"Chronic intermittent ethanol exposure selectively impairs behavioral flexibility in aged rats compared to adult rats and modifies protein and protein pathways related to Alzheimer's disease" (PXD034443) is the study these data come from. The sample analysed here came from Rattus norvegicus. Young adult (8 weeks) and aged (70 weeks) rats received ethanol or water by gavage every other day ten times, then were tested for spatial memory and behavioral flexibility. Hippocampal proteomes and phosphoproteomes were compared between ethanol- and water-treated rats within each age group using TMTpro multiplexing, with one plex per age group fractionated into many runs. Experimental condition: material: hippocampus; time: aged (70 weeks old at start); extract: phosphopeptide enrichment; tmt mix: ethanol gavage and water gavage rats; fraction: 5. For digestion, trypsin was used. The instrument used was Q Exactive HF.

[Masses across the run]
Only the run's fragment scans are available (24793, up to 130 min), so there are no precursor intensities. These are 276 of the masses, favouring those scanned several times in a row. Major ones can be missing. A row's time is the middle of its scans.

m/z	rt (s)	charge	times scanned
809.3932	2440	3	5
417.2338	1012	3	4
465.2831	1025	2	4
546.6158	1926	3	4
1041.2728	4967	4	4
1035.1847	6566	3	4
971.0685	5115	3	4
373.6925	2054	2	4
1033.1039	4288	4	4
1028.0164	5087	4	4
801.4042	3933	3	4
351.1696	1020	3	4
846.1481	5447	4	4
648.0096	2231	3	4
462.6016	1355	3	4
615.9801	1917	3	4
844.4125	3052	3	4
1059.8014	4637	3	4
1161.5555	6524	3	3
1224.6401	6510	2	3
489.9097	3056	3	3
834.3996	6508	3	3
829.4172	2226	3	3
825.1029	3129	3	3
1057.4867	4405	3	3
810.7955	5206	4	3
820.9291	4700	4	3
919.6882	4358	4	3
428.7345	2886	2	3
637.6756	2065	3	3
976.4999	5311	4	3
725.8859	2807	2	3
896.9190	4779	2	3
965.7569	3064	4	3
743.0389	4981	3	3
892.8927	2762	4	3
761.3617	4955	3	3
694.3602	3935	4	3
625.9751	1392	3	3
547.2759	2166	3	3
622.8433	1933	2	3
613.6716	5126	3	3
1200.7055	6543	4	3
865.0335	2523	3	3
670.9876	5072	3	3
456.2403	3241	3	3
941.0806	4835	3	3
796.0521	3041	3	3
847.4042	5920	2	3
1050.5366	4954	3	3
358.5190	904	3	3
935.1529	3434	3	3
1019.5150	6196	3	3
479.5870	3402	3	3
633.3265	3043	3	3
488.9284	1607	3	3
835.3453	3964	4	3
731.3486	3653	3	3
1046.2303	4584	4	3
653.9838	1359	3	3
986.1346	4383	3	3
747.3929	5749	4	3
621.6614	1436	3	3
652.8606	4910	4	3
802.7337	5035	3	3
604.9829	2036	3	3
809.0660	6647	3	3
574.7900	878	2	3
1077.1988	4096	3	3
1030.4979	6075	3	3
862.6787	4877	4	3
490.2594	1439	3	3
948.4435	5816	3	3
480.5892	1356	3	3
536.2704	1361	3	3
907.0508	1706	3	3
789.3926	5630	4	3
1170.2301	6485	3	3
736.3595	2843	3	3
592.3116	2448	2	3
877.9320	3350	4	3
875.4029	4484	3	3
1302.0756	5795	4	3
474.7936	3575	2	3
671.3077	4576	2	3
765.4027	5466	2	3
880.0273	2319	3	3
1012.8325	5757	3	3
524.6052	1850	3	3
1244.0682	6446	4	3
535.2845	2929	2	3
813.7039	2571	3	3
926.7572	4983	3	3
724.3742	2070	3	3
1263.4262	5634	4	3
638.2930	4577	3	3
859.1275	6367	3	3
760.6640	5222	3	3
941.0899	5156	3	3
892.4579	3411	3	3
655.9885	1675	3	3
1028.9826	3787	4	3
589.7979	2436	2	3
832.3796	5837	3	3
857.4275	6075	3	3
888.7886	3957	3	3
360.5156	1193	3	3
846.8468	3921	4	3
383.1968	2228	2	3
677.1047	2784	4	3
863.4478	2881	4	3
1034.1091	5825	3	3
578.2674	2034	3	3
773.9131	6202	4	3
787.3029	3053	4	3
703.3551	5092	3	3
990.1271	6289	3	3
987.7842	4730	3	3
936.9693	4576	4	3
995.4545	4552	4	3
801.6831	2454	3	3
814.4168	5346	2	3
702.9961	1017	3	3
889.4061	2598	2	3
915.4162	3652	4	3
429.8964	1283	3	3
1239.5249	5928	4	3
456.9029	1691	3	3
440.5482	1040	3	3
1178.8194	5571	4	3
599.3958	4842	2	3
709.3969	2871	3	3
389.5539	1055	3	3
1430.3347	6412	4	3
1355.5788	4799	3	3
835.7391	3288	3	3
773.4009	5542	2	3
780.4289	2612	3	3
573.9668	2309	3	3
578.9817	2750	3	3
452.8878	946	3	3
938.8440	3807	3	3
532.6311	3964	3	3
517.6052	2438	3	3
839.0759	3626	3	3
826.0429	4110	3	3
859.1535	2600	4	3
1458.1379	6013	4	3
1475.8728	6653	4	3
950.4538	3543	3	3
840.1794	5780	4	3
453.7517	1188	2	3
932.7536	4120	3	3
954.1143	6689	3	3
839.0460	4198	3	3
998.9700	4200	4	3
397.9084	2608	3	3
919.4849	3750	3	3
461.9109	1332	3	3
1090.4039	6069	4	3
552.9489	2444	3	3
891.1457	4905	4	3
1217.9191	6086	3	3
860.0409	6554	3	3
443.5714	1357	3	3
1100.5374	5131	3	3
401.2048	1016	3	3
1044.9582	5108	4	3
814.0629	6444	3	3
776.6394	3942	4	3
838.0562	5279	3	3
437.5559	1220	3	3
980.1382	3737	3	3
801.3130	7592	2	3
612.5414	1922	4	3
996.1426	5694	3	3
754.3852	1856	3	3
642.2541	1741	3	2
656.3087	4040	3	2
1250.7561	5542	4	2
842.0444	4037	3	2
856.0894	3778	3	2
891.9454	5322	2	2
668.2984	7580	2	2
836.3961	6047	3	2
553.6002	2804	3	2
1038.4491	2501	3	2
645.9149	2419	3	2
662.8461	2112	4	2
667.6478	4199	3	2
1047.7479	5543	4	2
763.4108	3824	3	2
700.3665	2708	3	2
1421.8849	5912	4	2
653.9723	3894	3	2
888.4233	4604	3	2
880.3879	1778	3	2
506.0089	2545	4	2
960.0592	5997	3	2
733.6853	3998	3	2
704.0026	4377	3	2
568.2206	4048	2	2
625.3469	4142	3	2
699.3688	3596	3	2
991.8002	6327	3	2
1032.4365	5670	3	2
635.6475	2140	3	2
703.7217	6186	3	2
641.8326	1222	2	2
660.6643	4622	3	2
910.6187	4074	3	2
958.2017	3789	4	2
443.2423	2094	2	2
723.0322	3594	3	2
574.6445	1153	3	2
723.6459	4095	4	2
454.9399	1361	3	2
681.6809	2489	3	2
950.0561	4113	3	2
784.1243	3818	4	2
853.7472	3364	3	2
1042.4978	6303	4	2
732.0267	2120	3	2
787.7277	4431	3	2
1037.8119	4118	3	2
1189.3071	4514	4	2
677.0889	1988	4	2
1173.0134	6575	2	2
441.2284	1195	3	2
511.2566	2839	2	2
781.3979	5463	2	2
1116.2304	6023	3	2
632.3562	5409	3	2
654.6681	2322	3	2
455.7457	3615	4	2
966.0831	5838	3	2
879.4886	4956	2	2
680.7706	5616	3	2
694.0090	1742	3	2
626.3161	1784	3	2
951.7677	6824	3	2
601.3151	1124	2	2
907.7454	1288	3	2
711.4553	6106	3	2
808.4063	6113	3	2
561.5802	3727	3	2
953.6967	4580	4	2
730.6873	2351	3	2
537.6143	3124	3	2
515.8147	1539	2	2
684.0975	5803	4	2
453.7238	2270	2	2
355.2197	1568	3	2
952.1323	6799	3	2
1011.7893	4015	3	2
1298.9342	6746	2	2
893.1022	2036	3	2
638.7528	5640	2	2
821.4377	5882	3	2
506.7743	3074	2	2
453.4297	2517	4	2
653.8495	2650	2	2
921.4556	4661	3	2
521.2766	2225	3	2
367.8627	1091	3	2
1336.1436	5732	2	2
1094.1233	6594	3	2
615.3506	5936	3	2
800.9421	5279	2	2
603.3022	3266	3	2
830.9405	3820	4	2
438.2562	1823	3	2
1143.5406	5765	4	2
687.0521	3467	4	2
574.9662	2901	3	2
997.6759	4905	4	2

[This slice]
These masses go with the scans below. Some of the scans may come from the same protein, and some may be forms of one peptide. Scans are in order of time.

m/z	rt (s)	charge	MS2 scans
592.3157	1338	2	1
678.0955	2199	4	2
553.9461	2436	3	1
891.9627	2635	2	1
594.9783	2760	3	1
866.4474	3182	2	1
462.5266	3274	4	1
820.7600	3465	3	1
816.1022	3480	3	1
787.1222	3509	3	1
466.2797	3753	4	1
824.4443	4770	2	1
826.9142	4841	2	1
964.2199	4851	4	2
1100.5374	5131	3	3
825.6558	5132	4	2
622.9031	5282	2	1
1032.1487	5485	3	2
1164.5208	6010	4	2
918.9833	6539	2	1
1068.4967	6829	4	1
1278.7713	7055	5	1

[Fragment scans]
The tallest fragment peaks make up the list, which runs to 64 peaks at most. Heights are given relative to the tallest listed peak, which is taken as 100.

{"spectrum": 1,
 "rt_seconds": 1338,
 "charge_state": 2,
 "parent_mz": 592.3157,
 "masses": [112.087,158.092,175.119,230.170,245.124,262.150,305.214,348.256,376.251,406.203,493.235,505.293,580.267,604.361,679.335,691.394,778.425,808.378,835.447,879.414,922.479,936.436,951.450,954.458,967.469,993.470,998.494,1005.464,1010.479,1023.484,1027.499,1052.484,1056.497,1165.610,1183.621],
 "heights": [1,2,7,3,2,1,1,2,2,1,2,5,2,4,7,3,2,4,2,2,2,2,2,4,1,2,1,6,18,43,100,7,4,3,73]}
Match: [TMTpro]-AEVSSGSSR [very high]
Ions assigned:
  112.087 imm. R-NH3
  158.092 y1-NH3
  175.119 y1
  245.124 y2-NH3
  262.150 y2
  305.214 whole tag
  348.256 a1
  376.251 b1
  406.203 y4
  493.235 y5
  505.293 b2
  580.267 y6
  604.361 b3
  679.335 y7
  691.394 b4
  778.425 b5
  808.378 y8
  835.447 b6
  922.479 b7
  1183.621 parent

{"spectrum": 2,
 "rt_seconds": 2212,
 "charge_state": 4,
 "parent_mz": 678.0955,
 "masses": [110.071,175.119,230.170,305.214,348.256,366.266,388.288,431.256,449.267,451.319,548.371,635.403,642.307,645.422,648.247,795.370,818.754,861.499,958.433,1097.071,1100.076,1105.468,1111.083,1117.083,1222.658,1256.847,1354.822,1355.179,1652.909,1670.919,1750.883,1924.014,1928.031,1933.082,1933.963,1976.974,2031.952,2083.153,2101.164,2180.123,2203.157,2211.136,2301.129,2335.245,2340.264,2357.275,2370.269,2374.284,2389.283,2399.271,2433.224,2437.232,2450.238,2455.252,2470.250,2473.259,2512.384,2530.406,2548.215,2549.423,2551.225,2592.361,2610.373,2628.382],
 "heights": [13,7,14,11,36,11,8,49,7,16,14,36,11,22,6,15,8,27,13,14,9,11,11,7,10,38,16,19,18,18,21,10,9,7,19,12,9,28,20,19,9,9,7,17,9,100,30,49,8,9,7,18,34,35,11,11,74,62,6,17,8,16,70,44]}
Match: [TMTpro]-GSPHS[Phospho]EGGK[TMTpro]RS[Phospho]PEPSK[TMTpro] [high]
Ions assigned:
  110.071 imm. H
  305.214 whole tag
  431.256 y5++
  449.267 b2
  451.319 y1
  635.403 y3
  861.499 y5
  1355.179 parent++
  1750.883 b11-H3PO4
  1976.974 b13-H3PO4

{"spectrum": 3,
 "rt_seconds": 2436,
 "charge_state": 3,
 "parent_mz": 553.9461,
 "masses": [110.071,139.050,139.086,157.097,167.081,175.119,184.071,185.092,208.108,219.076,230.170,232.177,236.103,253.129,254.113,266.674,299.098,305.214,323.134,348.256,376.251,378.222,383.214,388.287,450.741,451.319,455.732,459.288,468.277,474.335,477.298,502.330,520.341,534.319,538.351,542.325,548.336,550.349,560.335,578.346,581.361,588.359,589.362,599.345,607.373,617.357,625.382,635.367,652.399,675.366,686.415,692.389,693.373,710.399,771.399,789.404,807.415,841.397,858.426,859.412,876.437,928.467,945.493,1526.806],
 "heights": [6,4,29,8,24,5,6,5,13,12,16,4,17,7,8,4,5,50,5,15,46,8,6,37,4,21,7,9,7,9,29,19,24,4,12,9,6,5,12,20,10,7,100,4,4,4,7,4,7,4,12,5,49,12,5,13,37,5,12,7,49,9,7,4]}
Match: none found

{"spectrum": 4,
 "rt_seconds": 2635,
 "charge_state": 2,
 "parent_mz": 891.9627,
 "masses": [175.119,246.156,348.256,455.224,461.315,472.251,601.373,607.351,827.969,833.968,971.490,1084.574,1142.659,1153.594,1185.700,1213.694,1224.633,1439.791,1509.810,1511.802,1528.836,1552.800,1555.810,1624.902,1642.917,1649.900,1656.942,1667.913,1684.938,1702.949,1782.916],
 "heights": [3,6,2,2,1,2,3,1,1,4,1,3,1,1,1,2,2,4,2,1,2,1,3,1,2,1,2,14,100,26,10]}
Match: [TMTpro]-RAS[Phospho]LQASAAAPEAR [very high]
Ions assigned:
  175.119 y1
  246.156 y2
  455.224 y4-NH3
  461.315 b1
  472.251 y4
  601.373 b3-H3PO4
  607.351 b10-H3PO4++
  971.490 y10
  1084.574 y11
  1142.659 b9-H3PO4
  1153.594 y12-H3PO4
  1213.694 b10-H3PO4
  1224.633 y13-H3PO4
  1439.791 b12-H3PO4
  1782.916 parent

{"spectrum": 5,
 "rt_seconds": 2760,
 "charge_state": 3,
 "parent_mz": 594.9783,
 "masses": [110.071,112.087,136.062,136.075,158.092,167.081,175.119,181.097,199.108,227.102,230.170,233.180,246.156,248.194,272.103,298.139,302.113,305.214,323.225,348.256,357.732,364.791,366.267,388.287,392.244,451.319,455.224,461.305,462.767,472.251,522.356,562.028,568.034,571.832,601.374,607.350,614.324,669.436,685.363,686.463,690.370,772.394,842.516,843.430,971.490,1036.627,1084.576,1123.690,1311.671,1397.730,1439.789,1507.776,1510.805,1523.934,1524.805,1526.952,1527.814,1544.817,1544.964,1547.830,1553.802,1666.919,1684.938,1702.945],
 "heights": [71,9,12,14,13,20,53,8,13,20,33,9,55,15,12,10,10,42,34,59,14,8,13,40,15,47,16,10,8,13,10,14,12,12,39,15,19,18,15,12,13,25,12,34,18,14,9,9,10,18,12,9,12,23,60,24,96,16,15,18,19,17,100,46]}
Same neutral mass as scan 4, in a different charge state, but 2 min later. Shared peaks include scan 4's y1, y2, y4, y10 and y11.
Match: [TMTpro]-RAS[Phospho]LQASAAAPEAR [very high]
Ions assigned:
  112.087 imm. R-NH3
  158.092 y1-NH3
  175.119 y1
  246.156 y2
  298.139 internal APE
  305.214 whole tag
  357.732 b4-H3PO4++
  455.224 y4-NH3
  472.251 y4
  571.832 b9-H3PO4++
  601.374 b3-H3PO4
  607.350 b10-H3PO4++
  614.324 y6
  685.363 y7
  772.394 y8
  842.516 b5-H3PO4
  843.430 y9
  971.490 y10
  1084.576 y11
  1311.671 b10
  1439.789 b12-H3PO4

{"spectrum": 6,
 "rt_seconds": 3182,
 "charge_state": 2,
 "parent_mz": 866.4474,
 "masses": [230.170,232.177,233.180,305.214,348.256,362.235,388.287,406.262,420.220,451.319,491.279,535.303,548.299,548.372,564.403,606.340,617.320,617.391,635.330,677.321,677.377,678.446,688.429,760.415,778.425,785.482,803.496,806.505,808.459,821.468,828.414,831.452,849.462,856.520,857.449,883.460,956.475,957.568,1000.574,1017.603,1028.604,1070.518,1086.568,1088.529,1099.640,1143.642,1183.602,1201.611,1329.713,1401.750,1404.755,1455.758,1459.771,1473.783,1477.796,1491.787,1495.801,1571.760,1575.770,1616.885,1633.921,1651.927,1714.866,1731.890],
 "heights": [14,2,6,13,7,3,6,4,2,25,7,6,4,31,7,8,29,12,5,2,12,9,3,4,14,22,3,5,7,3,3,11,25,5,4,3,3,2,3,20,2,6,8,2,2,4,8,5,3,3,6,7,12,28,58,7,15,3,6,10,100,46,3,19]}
Match: unknown

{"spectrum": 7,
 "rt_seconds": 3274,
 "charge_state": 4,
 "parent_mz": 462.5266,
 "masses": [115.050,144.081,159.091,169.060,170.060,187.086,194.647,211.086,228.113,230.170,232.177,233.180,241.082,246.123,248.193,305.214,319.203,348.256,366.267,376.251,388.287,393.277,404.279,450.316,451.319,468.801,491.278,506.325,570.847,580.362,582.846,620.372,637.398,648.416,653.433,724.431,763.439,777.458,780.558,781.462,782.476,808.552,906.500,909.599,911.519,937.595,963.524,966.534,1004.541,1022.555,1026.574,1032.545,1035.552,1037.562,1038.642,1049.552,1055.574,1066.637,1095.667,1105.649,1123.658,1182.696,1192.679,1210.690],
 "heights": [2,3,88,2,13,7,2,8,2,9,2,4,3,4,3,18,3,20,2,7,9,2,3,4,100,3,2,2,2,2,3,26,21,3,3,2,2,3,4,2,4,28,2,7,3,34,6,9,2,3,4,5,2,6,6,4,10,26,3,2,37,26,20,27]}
Match: [TMTpro]-AK[TMTpro]EEGSWK[TMTpro] [very high]
Ions assigned:
  159.091 imm. W
  305.214 whole tag
  319.203 y2++
  348.256 a1
  376.251 b1
  451.319 y1
  620.372 y2-NH3
  637.398 y2
  724.431 y3
  763.439 y4-H2O
  780.558 a2
  808.552 b2
  909.599 a3
  937.595 b3
  1038.642 a4
  1066.637 b4
  1095.667 a5
  1105.649 b5-H2O
  1123.658 b5
  1182.696 a6
  1192.679 b6-H2O
  1210.690 b6

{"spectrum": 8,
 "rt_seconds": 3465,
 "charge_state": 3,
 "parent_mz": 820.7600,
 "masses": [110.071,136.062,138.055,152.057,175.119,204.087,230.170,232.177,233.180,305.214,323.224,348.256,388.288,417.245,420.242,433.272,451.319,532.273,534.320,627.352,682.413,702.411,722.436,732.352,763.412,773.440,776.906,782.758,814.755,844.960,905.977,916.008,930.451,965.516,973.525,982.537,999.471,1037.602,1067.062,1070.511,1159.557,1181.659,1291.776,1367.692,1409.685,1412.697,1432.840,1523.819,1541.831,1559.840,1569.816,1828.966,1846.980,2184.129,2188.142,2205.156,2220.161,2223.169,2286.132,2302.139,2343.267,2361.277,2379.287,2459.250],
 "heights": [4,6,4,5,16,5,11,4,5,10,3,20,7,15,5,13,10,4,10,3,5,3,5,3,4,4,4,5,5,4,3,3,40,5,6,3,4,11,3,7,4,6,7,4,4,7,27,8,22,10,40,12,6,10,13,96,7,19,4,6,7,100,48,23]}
Match: [TMTpro]-QTPAASK[TMTpro]AS[Phospho]PTAEDIER [very high]
Ions assigned:
  175.119 y1
  305.214 whole tag
  417.245 y3
  433.272 b1
  532.273 y4
  534.320 b2
  682.413 b8++
  702.411 b4
  732.352 y6
  773.440 b5
  814.755 parent-H2O+++
  916.008 b13-H3PO4++
  930.451 y8
  965.516 y16-H3PO4++
  973.525 b14-H3PO4++
  999.471 y9-H3PO4
  1070.511 y10-H3PO4
  1432.840 b9-H3PO4
  1828.966 y15-H3PO4
  2286.132 b16

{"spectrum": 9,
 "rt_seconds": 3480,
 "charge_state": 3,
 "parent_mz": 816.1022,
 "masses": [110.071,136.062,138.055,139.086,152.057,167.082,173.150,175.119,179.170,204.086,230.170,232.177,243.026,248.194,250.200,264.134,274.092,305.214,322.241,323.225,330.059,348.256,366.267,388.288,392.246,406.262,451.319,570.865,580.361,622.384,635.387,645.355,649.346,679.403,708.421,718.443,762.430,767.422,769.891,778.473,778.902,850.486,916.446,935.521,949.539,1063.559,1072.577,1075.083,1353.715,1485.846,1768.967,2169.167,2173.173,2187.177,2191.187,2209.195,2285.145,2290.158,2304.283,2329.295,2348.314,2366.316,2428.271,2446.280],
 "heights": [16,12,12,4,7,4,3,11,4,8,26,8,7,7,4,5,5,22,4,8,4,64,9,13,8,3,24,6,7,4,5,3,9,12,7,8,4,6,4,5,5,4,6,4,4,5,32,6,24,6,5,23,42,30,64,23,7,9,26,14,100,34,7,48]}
Match: [TMTpro]-SSTS[Phospho]LTSEEK[TMTpro]QEK[TMTpro] [low] / [TMTpro]-SST[Phospho]SLTSEEK[TMTpro]QEK[TMTpro] [very low] / [TMTpro]-SS[Phospho]TSLTSEEK[TMTpro]QEK[TMTpro] [very low]
Too few site-determining ions to place the modification firmly.
Ions assigned for the first candidate:
  305.214 whole tag
  392.246 b1
  451.319 y1
  570.865 y4++
  580.361 y2
  635.387 y5++
  649.346 b4-H3PO4
  708.421 y3
  762.430 b5-H3PO4
  850.486 y9++
  935.521 y11-H3PO4++
  1485.846 y7
  1768.967 b11-H3PO4
  2446.280 parent

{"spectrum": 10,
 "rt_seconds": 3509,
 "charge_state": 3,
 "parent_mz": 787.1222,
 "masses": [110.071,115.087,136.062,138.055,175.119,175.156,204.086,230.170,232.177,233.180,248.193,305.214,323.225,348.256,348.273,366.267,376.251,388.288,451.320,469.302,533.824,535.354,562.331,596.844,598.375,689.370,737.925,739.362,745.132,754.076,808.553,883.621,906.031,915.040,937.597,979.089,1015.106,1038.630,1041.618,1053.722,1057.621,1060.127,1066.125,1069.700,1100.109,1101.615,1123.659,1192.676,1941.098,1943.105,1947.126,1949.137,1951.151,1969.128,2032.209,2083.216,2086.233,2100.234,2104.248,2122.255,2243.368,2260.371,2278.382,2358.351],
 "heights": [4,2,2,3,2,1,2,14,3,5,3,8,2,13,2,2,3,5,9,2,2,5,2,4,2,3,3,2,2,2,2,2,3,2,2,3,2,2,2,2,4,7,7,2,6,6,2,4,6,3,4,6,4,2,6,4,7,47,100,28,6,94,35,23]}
Against scan 7, the neutral mass is about 512.27 Da heavier. Shared peaks include scan 7's b1, b2, b3, b5 and y1.
Match: [TMTpro]-AK[TMTpro]EEGS[Phospho]WK[TMTpro]K[TMTpro] [high]
Ions assigned:
  305.214 whole tag
  348.256 a1
  376.251 b1
  451.320 y1
  469.302 b3++
  533.824 b4++
  535.354 y3++
  562.331 b5++
  596.844 b6-H3PO4++
  598.375 y5-H3PO4++
  808.553 b2
  883.621 y2
  906.031 b8-H3PO4++
  937.597 b3
  1069.700 y3
  1123.659 b5
  1192.676 b6-H3PO4

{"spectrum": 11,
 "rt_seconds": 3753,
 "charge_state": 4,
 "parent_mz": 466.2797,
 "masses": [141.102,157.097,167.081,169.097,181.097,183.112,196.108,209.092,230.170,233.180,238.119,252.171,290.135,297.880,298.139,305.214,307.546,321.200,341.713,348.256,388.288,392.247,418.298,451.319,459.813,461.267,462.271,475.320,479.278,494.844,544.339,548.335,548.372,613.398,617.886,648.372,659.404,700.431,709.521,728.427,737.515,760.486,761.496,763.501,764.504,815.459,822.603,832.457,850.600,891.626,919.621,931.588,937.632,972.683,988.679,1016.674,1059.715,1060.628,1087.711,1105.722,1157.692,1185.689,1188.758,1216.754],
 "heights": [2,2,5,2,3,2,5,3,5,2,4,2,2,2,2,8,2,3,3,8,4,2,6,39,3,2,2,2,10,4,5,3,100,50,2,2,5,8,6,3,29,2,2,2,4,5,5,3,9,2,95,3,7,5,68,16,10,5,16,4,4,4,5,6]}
Match: [TMTpro]-K[TMTpro]LS[Phospho]PAEPK[TMTpro] [very high]
Ions assigned:
  141.102 internal PA-CO
  169.097 internal PA
  298.139 internal PAE
  305.214 whole tag
  451.319 y1
  548.372 y2
  659.404 y3-H2O
  709.521 a1
  737.515 b1
  822.603 a2
  850.600 b2
  919.621 b3-H3PO4
  1016.674 b4-H3PO4
  1087.711 b5-H3PO4
  1157.692 a5
  1185.689 b5
  1216.754 b6-H3PO4

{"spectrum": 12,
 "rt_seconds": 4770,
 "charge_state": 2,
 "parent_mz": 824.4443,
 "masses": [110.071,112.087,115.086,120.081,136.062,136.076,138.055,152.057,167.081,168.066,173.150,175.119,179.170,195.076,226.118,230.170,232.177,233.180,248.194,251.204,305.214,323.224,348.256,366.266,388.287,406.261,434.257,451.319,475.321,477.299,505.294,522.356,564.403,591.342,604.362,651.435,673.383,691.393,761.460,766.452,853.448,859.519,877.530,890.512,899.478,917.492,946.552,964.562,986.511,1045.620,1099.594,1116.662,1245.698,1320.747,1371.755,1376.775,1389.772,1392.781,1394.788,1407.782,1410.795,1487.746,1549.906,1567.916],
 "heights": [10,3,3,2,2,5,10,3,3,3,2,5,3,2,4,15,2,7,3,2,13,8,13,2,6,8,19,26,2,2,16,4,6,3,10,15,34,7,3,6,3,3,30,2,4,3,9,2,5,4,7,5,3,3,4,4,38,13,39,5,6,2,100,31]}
Match: [TMTpro]-EAVS[Phospho]PESLK[TMTpro] [very high]
Ions assigned:
  305.214 whole tag
  406.261 a1
  434.257 b1
  451.319 y1
  477.299 a2
  505.294 b2
  564.403 y2
  604.362 b3
  651.435 y3
  673.383 b4-H3PO4
  859.519 y5-H2O
  877.530 y5
  899.478 b6-H3PO4
  946.552 y6-H3PO4
  986.511 b7-H3PO4
  1045.620 y7-H3PO4
  1099.594 b8-H3PO4
  1116.662 y8-H3PO4

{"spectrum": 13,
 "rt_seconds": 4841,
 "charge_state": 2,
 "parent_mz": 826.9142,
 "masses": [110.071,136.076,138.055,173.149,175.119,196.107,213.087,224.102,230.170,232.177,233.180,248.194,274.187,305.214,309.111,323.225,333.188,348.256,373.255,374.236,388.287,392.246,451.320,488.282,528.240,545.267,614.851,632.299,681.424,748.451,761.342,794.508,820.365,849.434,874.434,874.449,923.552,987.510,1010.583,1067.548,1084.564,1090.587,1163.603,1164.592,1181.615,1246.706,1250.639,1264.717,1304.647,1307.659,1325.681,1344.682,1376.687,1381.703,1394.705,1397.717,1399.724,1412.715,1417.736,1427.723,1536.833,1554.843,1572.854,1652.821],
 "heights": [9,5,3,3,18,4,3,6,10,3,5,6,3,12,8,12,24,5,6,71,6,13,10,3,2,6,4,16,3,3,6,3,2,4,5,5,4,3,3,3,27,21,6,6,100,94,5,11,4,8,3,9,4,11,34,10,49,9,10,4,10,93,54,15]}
Match: [TMTpro]-S[Phospho]PPLLESPDASR [very high]
Ions assigned:
  175.119 y1
  305.214 whole tag
  333.188 y3
  528.240 y5-NH3
  545.267 y5
  632.299 y6
  681.424 b4-H3PO4
  761.342 y7
  794.508 b5-H3PO4
  923.552 b6-H3PO4
  987.510 y9
  1010.583 b7-H3PO4
  1084.564 y10
  1163.603 y11-H2O
  1164.592 y11-NH3
  1181.615 y11
  1652.821 parent

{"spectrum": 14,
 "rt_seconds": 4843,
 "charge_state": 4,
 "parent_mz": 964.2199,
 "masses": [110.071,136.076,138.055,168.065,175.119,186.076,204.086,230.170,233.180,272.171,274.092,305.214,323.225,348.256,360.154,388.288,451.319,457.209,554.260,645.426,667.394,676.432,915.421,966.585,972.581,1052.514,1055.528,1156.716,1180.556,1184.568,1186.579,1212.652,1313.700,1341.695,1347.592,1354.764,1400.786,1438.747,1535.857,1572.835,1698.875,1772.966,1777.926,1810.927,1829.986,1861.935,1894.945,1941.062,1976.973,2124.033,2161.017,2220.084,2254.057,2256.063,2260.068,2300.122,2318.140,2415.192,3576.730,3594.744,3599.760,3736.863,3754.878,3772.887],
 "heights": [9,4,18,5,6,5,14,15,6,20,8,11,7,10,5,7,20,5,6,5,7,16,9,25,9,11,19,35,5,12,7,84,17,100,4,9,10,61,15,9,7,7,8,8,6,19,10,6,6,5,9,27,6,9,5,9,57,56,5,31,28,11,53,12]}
Match: [TMTpro]-K[TMTpro]NDMDEPPPFDYGS[Phospho]GDEDGK[TMTpro]SEK[TMTpro] [very high]
Ions assigned:
  136.076 imm. Y
  305.214 whole tag
  360.154 internal PFD
  451.319 y1
  457.209 internal PPFD
  554.260 internal PPPFD
  667.394 y3
  966.585 b3
  1156.716 y5
  1212.652 b5
  1313.700 a6
  1341.695 b6
  1400.786 y7
  1438.747 b7
  1572.835 y9
  1698.875 y11-H3PO4
  1861.935 y12-H3PO4
  1894.945 b11
  1976.973 y13-H3PO4
  2124.033 y14-H3PO4
  2318.140 y16-H3PO4
  2415.192 y17-H3PO4

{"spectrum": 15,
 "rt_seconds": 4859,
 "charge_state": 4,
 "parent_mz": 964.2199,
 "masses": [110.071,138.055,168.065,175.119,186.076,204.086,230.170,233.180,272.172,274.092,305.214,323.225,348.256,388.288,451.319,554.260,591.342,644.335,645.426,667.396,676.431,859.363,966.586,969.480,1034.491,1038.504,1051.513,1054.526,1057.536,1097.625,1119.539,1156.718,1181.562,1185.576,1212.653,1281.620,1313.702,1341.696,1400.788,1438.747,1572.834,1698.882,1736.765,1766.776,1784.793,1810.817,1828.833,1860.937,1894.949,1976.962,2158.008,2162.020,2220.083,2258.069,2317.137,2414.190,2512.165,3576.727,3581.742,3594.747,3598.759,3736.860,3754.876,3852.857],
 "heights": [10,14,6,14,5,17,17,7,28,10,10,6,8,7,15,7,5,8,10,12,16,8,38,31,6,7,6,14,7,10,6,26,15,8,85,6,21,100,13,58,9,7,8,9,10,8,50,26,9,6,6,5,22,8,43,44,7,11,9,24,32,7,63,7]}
Same precursor as scan 14 and at about the same time. The peaks in common include scan 14's b6, b7, b11, y1, y3, y5, y7 and y9.
Match: [TMTpro]-K[TMTpro]NDMDEPPPFDYGS[Phospho]GDEDGK[TMTpro]SEK[TMTpro] [very high]
Ions assigned:
  305.214 whole tag
  451.319 y1
  554.260 internal PPPFD
  667.396 y3
  966.586 b3
  1097.625 b4
  1156.718 y5
  1212.653 b5
  1313.702 a6
  1341.696 b6
  1400.788 y7
  1438.747 b7
  1572.834 y9
  1698.882 y11-H3PO4
  1894.949 b11
  1976.962 y13-H3PO4

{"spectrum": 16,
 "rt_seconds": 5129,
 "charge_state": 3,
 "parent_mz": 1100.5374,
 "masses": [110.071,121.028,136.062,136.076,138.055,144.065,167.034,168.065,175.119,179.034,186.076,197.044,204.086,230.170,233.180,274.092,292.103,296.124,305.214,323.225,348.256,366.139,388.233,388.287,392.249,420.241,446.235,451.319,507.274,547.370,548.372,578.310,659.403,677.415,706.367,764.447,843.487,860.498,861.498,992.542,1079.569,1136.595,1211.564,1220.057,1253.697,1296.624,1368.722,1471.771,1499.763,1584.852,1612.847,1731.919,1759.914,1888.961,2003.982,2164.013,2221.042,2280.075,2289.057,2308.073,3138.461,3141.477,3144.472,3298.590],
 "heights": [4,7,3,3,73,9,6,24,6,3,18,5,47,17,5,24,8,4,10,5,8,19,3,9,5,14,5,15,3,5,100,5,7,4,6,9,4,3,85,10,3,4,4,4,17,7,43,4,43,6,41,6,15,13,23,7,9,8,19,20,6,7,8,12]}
Match: [TMTpro]-DSAQK[TMTpro]DDMIFEDC[Carbamidomethyl]GSMPSEPK[TMTpro] [very high]
Ions assigned:
  305.214 whole tag
  392.249 a1
  420.241 b1
  451.319 y1
  507.274 b2
  548.372 y2
  578.310 b3
  659.403 y3-H2O
  677.415 y3
  706.367 b4
  764.447 y4
  843.487 y5-H2O
  861.498 y5
  992.542 y6
  1079.569 y7
  1136.595 y8
  1220.057 b16++
  1253.697 b6
  1296.624 y9
  1368.722 b7
  1471.771 a8
  1499.763 b8
  1584.852 a9
  1612.847 b9
  1731.919 a10
  1759.914 b10
  1888.961 b11
  2003.982 b12
  2164.013 b13
  2221.042 b14
  2280.075 a15
  2308.073 b15

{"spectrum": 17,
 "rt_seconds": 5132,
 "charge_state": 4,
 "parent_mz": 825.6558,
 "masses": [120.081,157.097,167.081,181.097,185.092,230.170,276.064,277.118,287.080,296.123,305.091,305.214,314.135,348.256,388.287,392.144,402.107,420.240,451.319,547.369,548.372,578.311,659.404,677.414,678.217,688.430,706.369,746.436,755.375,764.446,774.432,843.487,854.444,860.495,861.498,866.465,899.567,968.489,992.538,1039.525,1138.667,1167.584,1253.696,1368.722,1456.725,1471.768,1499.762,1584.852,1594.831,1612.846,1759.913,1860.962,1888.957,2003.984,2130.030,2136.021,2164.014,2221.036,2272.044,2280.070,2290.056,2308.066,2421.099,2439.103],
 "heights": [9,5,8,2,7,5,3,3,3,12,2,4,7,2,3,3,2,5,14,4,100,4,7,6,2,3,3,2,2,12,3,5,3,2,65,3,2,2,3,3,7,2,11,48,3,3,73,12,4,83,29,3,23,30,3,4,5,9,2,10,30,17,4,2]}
Same neutral mass as scan 16, at another charge and at about the same time. Shared peaks include scan 16's b14, b15, y1, y2, y3, y4, y5 and y6.
Match: [TMTpro]-DSAQK[TMTpro]DDMIFEDC[Carbamidomethyl]GSMPSEPK[TMTpro] [very high]
Ions assigned:
  120.081 imm. F
  157.097 internal PS-CO
  167.081 internal PS-H2O
  185.092 internal PS
  276.064 internal DC[Carbamidomethyl]
  277.118 internal FE
  287.080 internal C[Carbamidomethyl]GS-H2O
  296.123 internal PSE-H2O
  305.091 internal C[Carbamidomethyl]GS
  305.214 whole tag
  314.135 internal PSE
  392.144 internal FED
  420.240 b1
  451.319 y1
  548.372 y2
  578.311 b3
  659.404 y3-H2O
  677.414 y3
  706.369 b4
  746.436 y4-H2O
  764.446 y4
  843.487 y5-H2O
  861.498 y5
  992.538 y6
  1138.667 b5
  1253.696 b6
  1368.722 b7
  1471.768 a8
  1499.762 b8
  1584.852 a9
  1594.831 b9-H2O
  1612.846 b9
  1759.913 b10
  1860.962 a11
  1888.957 b11
  2003.984 b12
  2136.021 a13
  2164.014 b13
  2221.036 b14
  2280.070 a15
  2290.056 b15-H2O
  2308.066 b15
  2421.099 b16-H2O
  2439.103 b16

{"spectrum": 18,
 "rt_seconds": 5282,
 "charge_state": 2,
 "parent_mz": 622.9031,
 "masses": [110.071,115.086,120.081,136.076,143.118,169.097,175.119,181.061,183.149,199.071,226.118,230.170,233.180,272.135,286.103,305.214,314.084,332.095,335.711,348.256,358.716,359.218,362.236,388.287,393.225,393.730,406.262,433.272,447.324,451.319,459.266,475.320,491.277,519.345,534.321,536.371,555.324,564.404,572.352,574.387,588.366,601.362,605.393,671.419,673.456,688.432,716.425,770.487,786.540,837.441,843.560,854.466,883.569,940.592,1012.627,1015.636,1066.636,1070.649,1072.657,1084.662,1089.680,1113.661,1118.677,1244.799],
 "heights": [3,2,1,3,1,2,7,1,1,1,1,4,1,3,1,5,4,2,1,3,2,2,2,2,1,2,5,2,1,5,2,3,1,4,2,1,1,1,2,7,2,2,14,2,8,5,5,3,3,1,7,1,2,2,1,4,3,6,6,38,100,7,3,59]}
Match: [TMTpro]-GIVVLGINR [high]
Ions assigned:
  175.119 y1
  272.135 y2-NH3
  305.214 whole tag
  362.236 b1
  447.324 a2
  459.266 y4
  475.320 b2
  555.324 y5-NH3
  572.352 y5
  574.387 b3
  671.419 y6
  673.456 b4
  770.487 y7
  786.540 b5
  843.560 b6
  883.569 y8
  1244.799 parent

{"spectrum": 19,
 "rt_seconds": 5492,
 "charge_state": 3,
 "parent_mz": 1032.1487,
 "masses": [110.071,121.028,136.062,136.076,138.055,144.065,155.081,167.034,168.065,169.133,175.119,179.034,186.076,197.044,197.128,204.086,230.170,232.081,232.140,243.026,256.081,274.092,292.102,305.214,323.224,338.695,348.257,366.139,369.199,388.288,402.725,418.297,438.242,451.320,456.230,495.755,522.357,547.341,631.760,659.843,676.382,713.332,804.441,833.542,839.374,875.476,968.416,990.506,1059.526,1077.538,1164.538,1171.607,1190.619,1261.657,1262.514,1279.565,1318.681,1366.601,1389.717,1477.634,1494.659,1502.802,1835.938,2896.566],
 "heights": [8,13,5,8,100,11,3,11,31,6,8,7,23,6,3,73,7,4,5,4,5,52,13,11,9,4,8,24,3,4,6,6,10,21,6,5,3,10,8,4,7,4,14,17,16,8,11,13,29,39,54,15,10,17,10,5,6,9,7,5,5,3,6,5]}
Match: [TMTpro]-LEEQADSIAGAIQSDPVEGS[Phospho]QESHGR [very high]
Ions assigned:
  110.071 imm. H
  175.119 y1
  232.140 y2
  305.214 whole tag
  369.199 y3
  418.297 b1
  456.230 y4
  547.341 b2
  631.760 y11++
  676.382 b3
  713.332 y6
  804.441 b4
  839.374 y8-H3PO4
  875.476 b5
  968.416 y9-H3PO4
  990.506 b6
  1059.526 b7-H2O
  1077.538 b7
  1164.538 y11-H3PO4
  1190.619 b8
  1261.657 b9
  1262.514 y11
  1279.565 y12-H3PO4
  1318.681 b10
  1366.601 y13-H3PO4
  1389.717 b11
  1494.659 y14-H3PO4
  1502.802 b12

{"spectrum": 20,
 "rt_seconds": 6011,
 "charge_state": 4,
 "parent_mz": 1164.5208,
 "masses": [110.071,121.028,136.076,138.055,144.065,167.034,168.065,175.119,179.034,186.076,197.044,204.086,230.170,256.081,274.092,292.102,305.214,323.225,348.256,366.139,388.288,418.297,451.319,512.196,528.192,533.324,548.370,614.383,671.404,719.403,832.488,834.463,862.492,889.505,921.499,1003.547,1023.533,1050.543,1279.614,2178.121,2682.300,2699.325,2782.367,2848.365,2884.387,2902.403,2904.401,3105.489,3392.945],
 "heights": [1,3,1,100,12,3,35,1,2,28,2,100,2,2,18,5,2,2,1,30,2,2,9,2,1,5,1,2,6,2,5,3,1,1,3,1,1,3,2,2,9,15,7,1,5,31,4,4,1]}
Match: [TMTpro]-LDWLGNC[Carbamidomethyl]SGLNDESYGYK[TMTpro] with an N-glycan of about 1956 Da, composition not settled [high]
Ions assigned:
  136.076 imm. Y
  138.055 HexNAc fragment oxonium
  144.065 HexNAc fragment oxonium
  168.065 HexNAc-2H2O oxonium
  186.076 HexNAc-H2O oxonium
  204.086 HexNAc oxonium
  305.214 whole tag
  366.139 HexHexNAc oxonium
  418.297 b1
  451.319 y1
  512.196 HexHexNAcFuc oxonium
  528.192 Hex2HexNAc oxonium
  533.324 b2
  614.383 y2
  671.404 y3
  719.403 b3
  832.488 b4
  834.463 y4
  889.505 b5
  921.499 y5
  1003.547 b6
  1050.543 y6
  1279.614 y8
  2699.325 Y0
  2902.403 Y1
  3105.489 Y2

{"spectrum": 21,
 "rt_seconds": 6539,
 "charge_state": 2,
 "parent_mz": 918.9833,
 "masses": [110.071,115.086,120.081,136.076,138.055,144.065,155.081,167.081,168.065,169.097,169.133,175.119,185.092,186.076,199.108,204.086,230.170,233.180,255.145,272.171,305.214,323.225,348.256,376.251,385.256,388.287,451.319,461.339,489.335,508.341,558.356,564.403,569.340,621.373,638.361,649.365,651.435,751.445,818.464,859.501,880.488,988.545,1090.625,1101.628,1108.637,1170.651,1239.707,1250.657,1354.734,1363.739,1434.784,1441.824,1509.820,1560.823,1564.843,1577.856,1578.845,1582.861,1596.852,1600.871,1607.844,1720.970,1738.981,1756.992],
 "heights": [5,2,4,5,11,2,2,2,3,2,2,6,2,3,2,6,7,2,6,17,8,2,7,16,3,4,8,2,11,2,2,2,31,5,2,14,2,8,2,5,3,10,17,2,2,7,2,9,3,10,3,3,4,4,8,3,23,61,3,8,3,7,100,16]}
Match: [TMTpro]-ALC[Carbamidomethyl]PLEIS[Phospho]PSLPR [very high]
Ions assigned:
  175.119 y1
  255.145 y2-NH3
  272.171 y2
  305.214 whole tag
  348.256 a1
  376.251 b1
  385.256 y3
  461.339 a2
  489.335 b2
  569.340 y5
  621.373 a3
  638.361 y6-H3PO4
  649.365 b3
  751.445 y7-H3PO4
  859.501 b5
  880.488 y8-H3PO4
  988.545 b6
  1090.625 y10-H3PO4
  1101.628 b7
  1170.651 b8-H3PO4
  1250.657 y11-H3PO4
  1354.734 b10-H3PO4
  1363.739 y12-H3PO4

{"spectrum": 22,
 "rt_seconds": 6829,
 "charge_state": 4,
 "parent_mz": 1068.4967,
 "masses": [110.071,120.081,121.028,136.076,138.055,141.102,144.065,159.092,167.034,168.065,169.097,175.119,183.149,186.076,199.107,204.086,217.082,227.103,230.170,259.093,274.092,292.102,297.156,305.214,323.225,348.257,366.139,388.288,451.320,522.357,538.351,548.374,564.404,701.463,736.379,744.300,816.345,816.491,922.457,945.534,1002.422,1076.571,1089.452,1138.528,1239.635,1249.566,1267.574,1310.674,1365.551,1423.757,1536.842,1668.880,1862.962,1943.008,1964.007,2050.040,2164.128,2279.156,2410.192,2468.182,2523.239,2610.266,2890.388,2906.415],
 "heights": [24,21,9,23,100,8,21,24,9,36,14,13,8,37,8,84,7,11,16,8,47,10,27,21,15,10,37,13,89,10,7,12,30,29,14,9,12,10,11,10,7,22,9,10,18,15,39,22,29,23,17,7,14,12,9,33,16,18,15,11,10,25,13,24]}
Match: [TMTpro]-S[Phospho]STSSWSEEPAQSNMDISTGHMILAYMEDHLK[TMTpro] [very low] / [TMTpro]-SS[Phospho]TSSWSEEPAQSNMDISTGHMILAYMEDHLK[TMTpro] [very low] / [TMTpro]-SST[Phospho]SSWSEEPAQSNMDISTGHMILAYMEDHLK[TMTpro] [very low] / [TMTpro]-SSTS[Phospho]SWSEEPAQSNMDISTGHMILAYMEDHLK[TMTpro] [very low]
Too few site-determining ions to place the modification firmly.
Ions assigned for the first candidate:
  110.071 imm. H
  136.076 imm. Y
  141.102 internal PA-CO
  159.092 imm. W
  169.097 internal PA
  199.107 internal EP-CO
  217.082 internal SE
  227.103 internal EP
  259.093 internal EE
  297.156 internal PAQ
  305.214 whole tag
  451.320 y1
  564.404 y2
  701.463 y3
  736.379 b5-H3PO4
  816.345 b5-H2O
  816.491 y4
  922.457 b6-H3PO4
  945.534 y5
  1002.422 b6-H2O
  1076.571 y6
  1089.452 b7-H2O
  1138.528 b8-H3PO4
  1239.635 y7
  1267.574 b9-H3PO4
  1310.674 y8
  1365.551 b9
  1423.757 y9
  1536.842 y10
  2050.040 y15
  2523.239 y19
  2610.266 y20
  2906.415 y23

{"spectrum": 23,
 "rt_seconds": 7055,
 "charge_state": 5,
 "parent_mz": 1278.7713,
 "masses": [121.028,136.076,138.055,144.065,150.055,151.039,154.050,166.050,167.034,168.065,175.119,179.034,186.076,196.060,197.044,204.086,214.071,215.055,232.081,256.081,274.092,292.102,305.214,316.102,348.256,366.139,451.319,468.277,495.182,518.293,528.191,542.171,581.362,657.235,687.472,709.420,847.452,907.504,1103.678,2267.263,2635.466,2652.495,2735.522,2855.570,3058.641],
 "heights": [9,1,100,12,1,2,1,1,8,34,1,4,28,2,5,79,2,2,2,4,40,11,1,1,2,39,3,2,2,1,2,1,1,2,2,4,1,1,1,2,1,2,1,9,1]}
Match: [TMTpro]-YLQPLLAVQFTNLTLDTEIR plus an N-glycan near 3737 Da; its composition is open [high]
Ions assigned:
  136.076 imm. Y
  138.055 HexNAc fragment oxonium
  144.065 HexNAc fragment oxonium
  168.065 HexNAc-2H2O oxonium
  175.119 y1
  186.076 HexNAc-H2O oxonium
  204.086 HexNAc oxonium
  274.092 NeuAc-H2O oxonium
  292.102 NeuAc oxonium
  305.214 whole tag
  366.139 HexHexNAc oxonium
  468.277 b1
  518.293 y4
  528.191 Hex2HexNAc oxonium
  581.362 b2
  657.235 HexHexNAcNeuAc oxonium
  709.420 b3
  847.452 y7
  1103.678 b7
  2652.495 Y0
  2855.570 Y1
  3058.641 Y2

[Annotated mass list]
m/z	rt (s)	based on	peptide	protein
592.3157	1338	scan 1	[TMTpro]-AEVSSGSSR	Ak1
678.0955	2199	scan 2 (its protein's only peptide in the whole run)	[TMTpro]-GSPHS[Phospho]EGGK[TMTpro]RS[Phospho]PEPSK[TMTpro]	Ncor2 (rests on one peptide)
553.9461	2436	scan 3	not assigned	-
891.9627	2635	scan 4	[TMTpro]-RAS[Phospho]LQASAAAPEAR	Ampd2
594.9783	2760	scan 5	[TMTpro]-RAS[Phospho]LQASAAAPEAR	Ampd2
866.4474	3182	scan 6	not assigned	-
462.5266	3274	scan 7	[TMTpro]-AK[TMTpro]EEGSWK[TMTpro]	Atp1b1
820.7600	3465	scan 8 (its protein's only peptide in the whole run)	[TMTpro]-QTPAASK[TMTpro]AS[Phospho]PTAEDIER	Tti1 (rests on one peptide)
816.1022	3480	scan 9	[TMTpro]-SSTS[Phospho]LTSEEK[TMTpro]QEK[TMTpro] (site uncertain)	Syt4
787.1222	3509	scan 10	[TMTpro]-AK[TMTpro]EEGS[Phospho]WK[TMTpro]K[TMTpro]	Atp1b1
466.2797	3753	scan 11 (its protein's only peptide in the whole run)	[TMTpro]-K[TMTpro]LS[Phospho]PAEPK[TMTpro]	Scamp3 (rests on one peptide)
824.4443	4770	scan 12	[TMTpro]-EAVS[Phospho]PESLK[TMTpro]	Syt4
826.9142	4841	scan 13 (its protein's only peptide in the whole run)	[TMTpro]-S[Phospho]PPLLESPDASR	Snx17 (rests on one peptide)
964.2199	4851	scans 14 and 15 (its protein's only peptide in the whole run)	[TMTpro]-K[TMTpro]NDMDEPPPFDYGS[Phospho]GDEDGK[TMTpro]SEK[TMTpro]	Chd5 (rests on one peptide)
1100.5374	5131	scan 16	[TMTpro]-DSAQK[TMTpro]DDMIFEDC[Carbamidomethyl]GSMPSEPK[TMTpro]	Atp1b1
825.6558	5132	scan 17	[TMTpro]-DSAQK[TMTpro]DDMIFEDC[Carbamidomethyl]GSMPSEPK[TMTpro]	Atp1b1
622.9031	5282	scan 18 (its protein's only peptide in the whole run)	[TMTpro]-GIVVLGINR	Auh (rests on one peptide)
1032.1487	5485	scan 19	[TMTpro]-LEEQADSIAGAIQSDPVEGS[Phospho]QESHGR	Ptprn2
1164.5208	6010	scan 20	[TMTpro]-LDWLGNC[Carbamidomethyl]SGLNDESYGYK[TMTpro] plus an N-glycan near 1956 Da; its composition is open	Atp1b1
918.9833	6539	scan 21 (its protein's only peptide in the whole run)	[TMTpro]-ALC[Carbamidomethyl]PLEIS[Phospho]PSLPR	Igdcc4 (rests on one peptide)
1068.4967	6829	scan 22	[TMTpro]-S[Phospho]STSSWSEEPAQSNMDISTGHMILAYMEDHLK[TMTpro] (site uncertain)	Ptprn2
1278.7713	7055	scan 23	[TMTpro]-YLQPLLAVQFTNLTLDTEIR carrying about 3737 Da of N-glycan of unsettled composition	Atp1b1

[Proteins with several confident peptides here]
- Scans 7, 10, 16, 17, 20 and 23: 5 peptides of Sodium/potassium-transporting ATPase subunit beta-1 (Atp1b1, P07340). These scans cover residues 6-14, 114-134, 153-170 and 255-274 of its 304 residues.
- Scans 9 and 12: 2 peptides of Synaptotagmin-4 (Syt4, P50232). These scans cover residues 132-153 of its 425 residues.
- Scans 19 and 22: 2 peptides of Receptor-type tyrosine-protein phosphatase N2 (Ptprn2, Q63475). These scans cover residues 321-346 and 698-729 of its 1004 residues.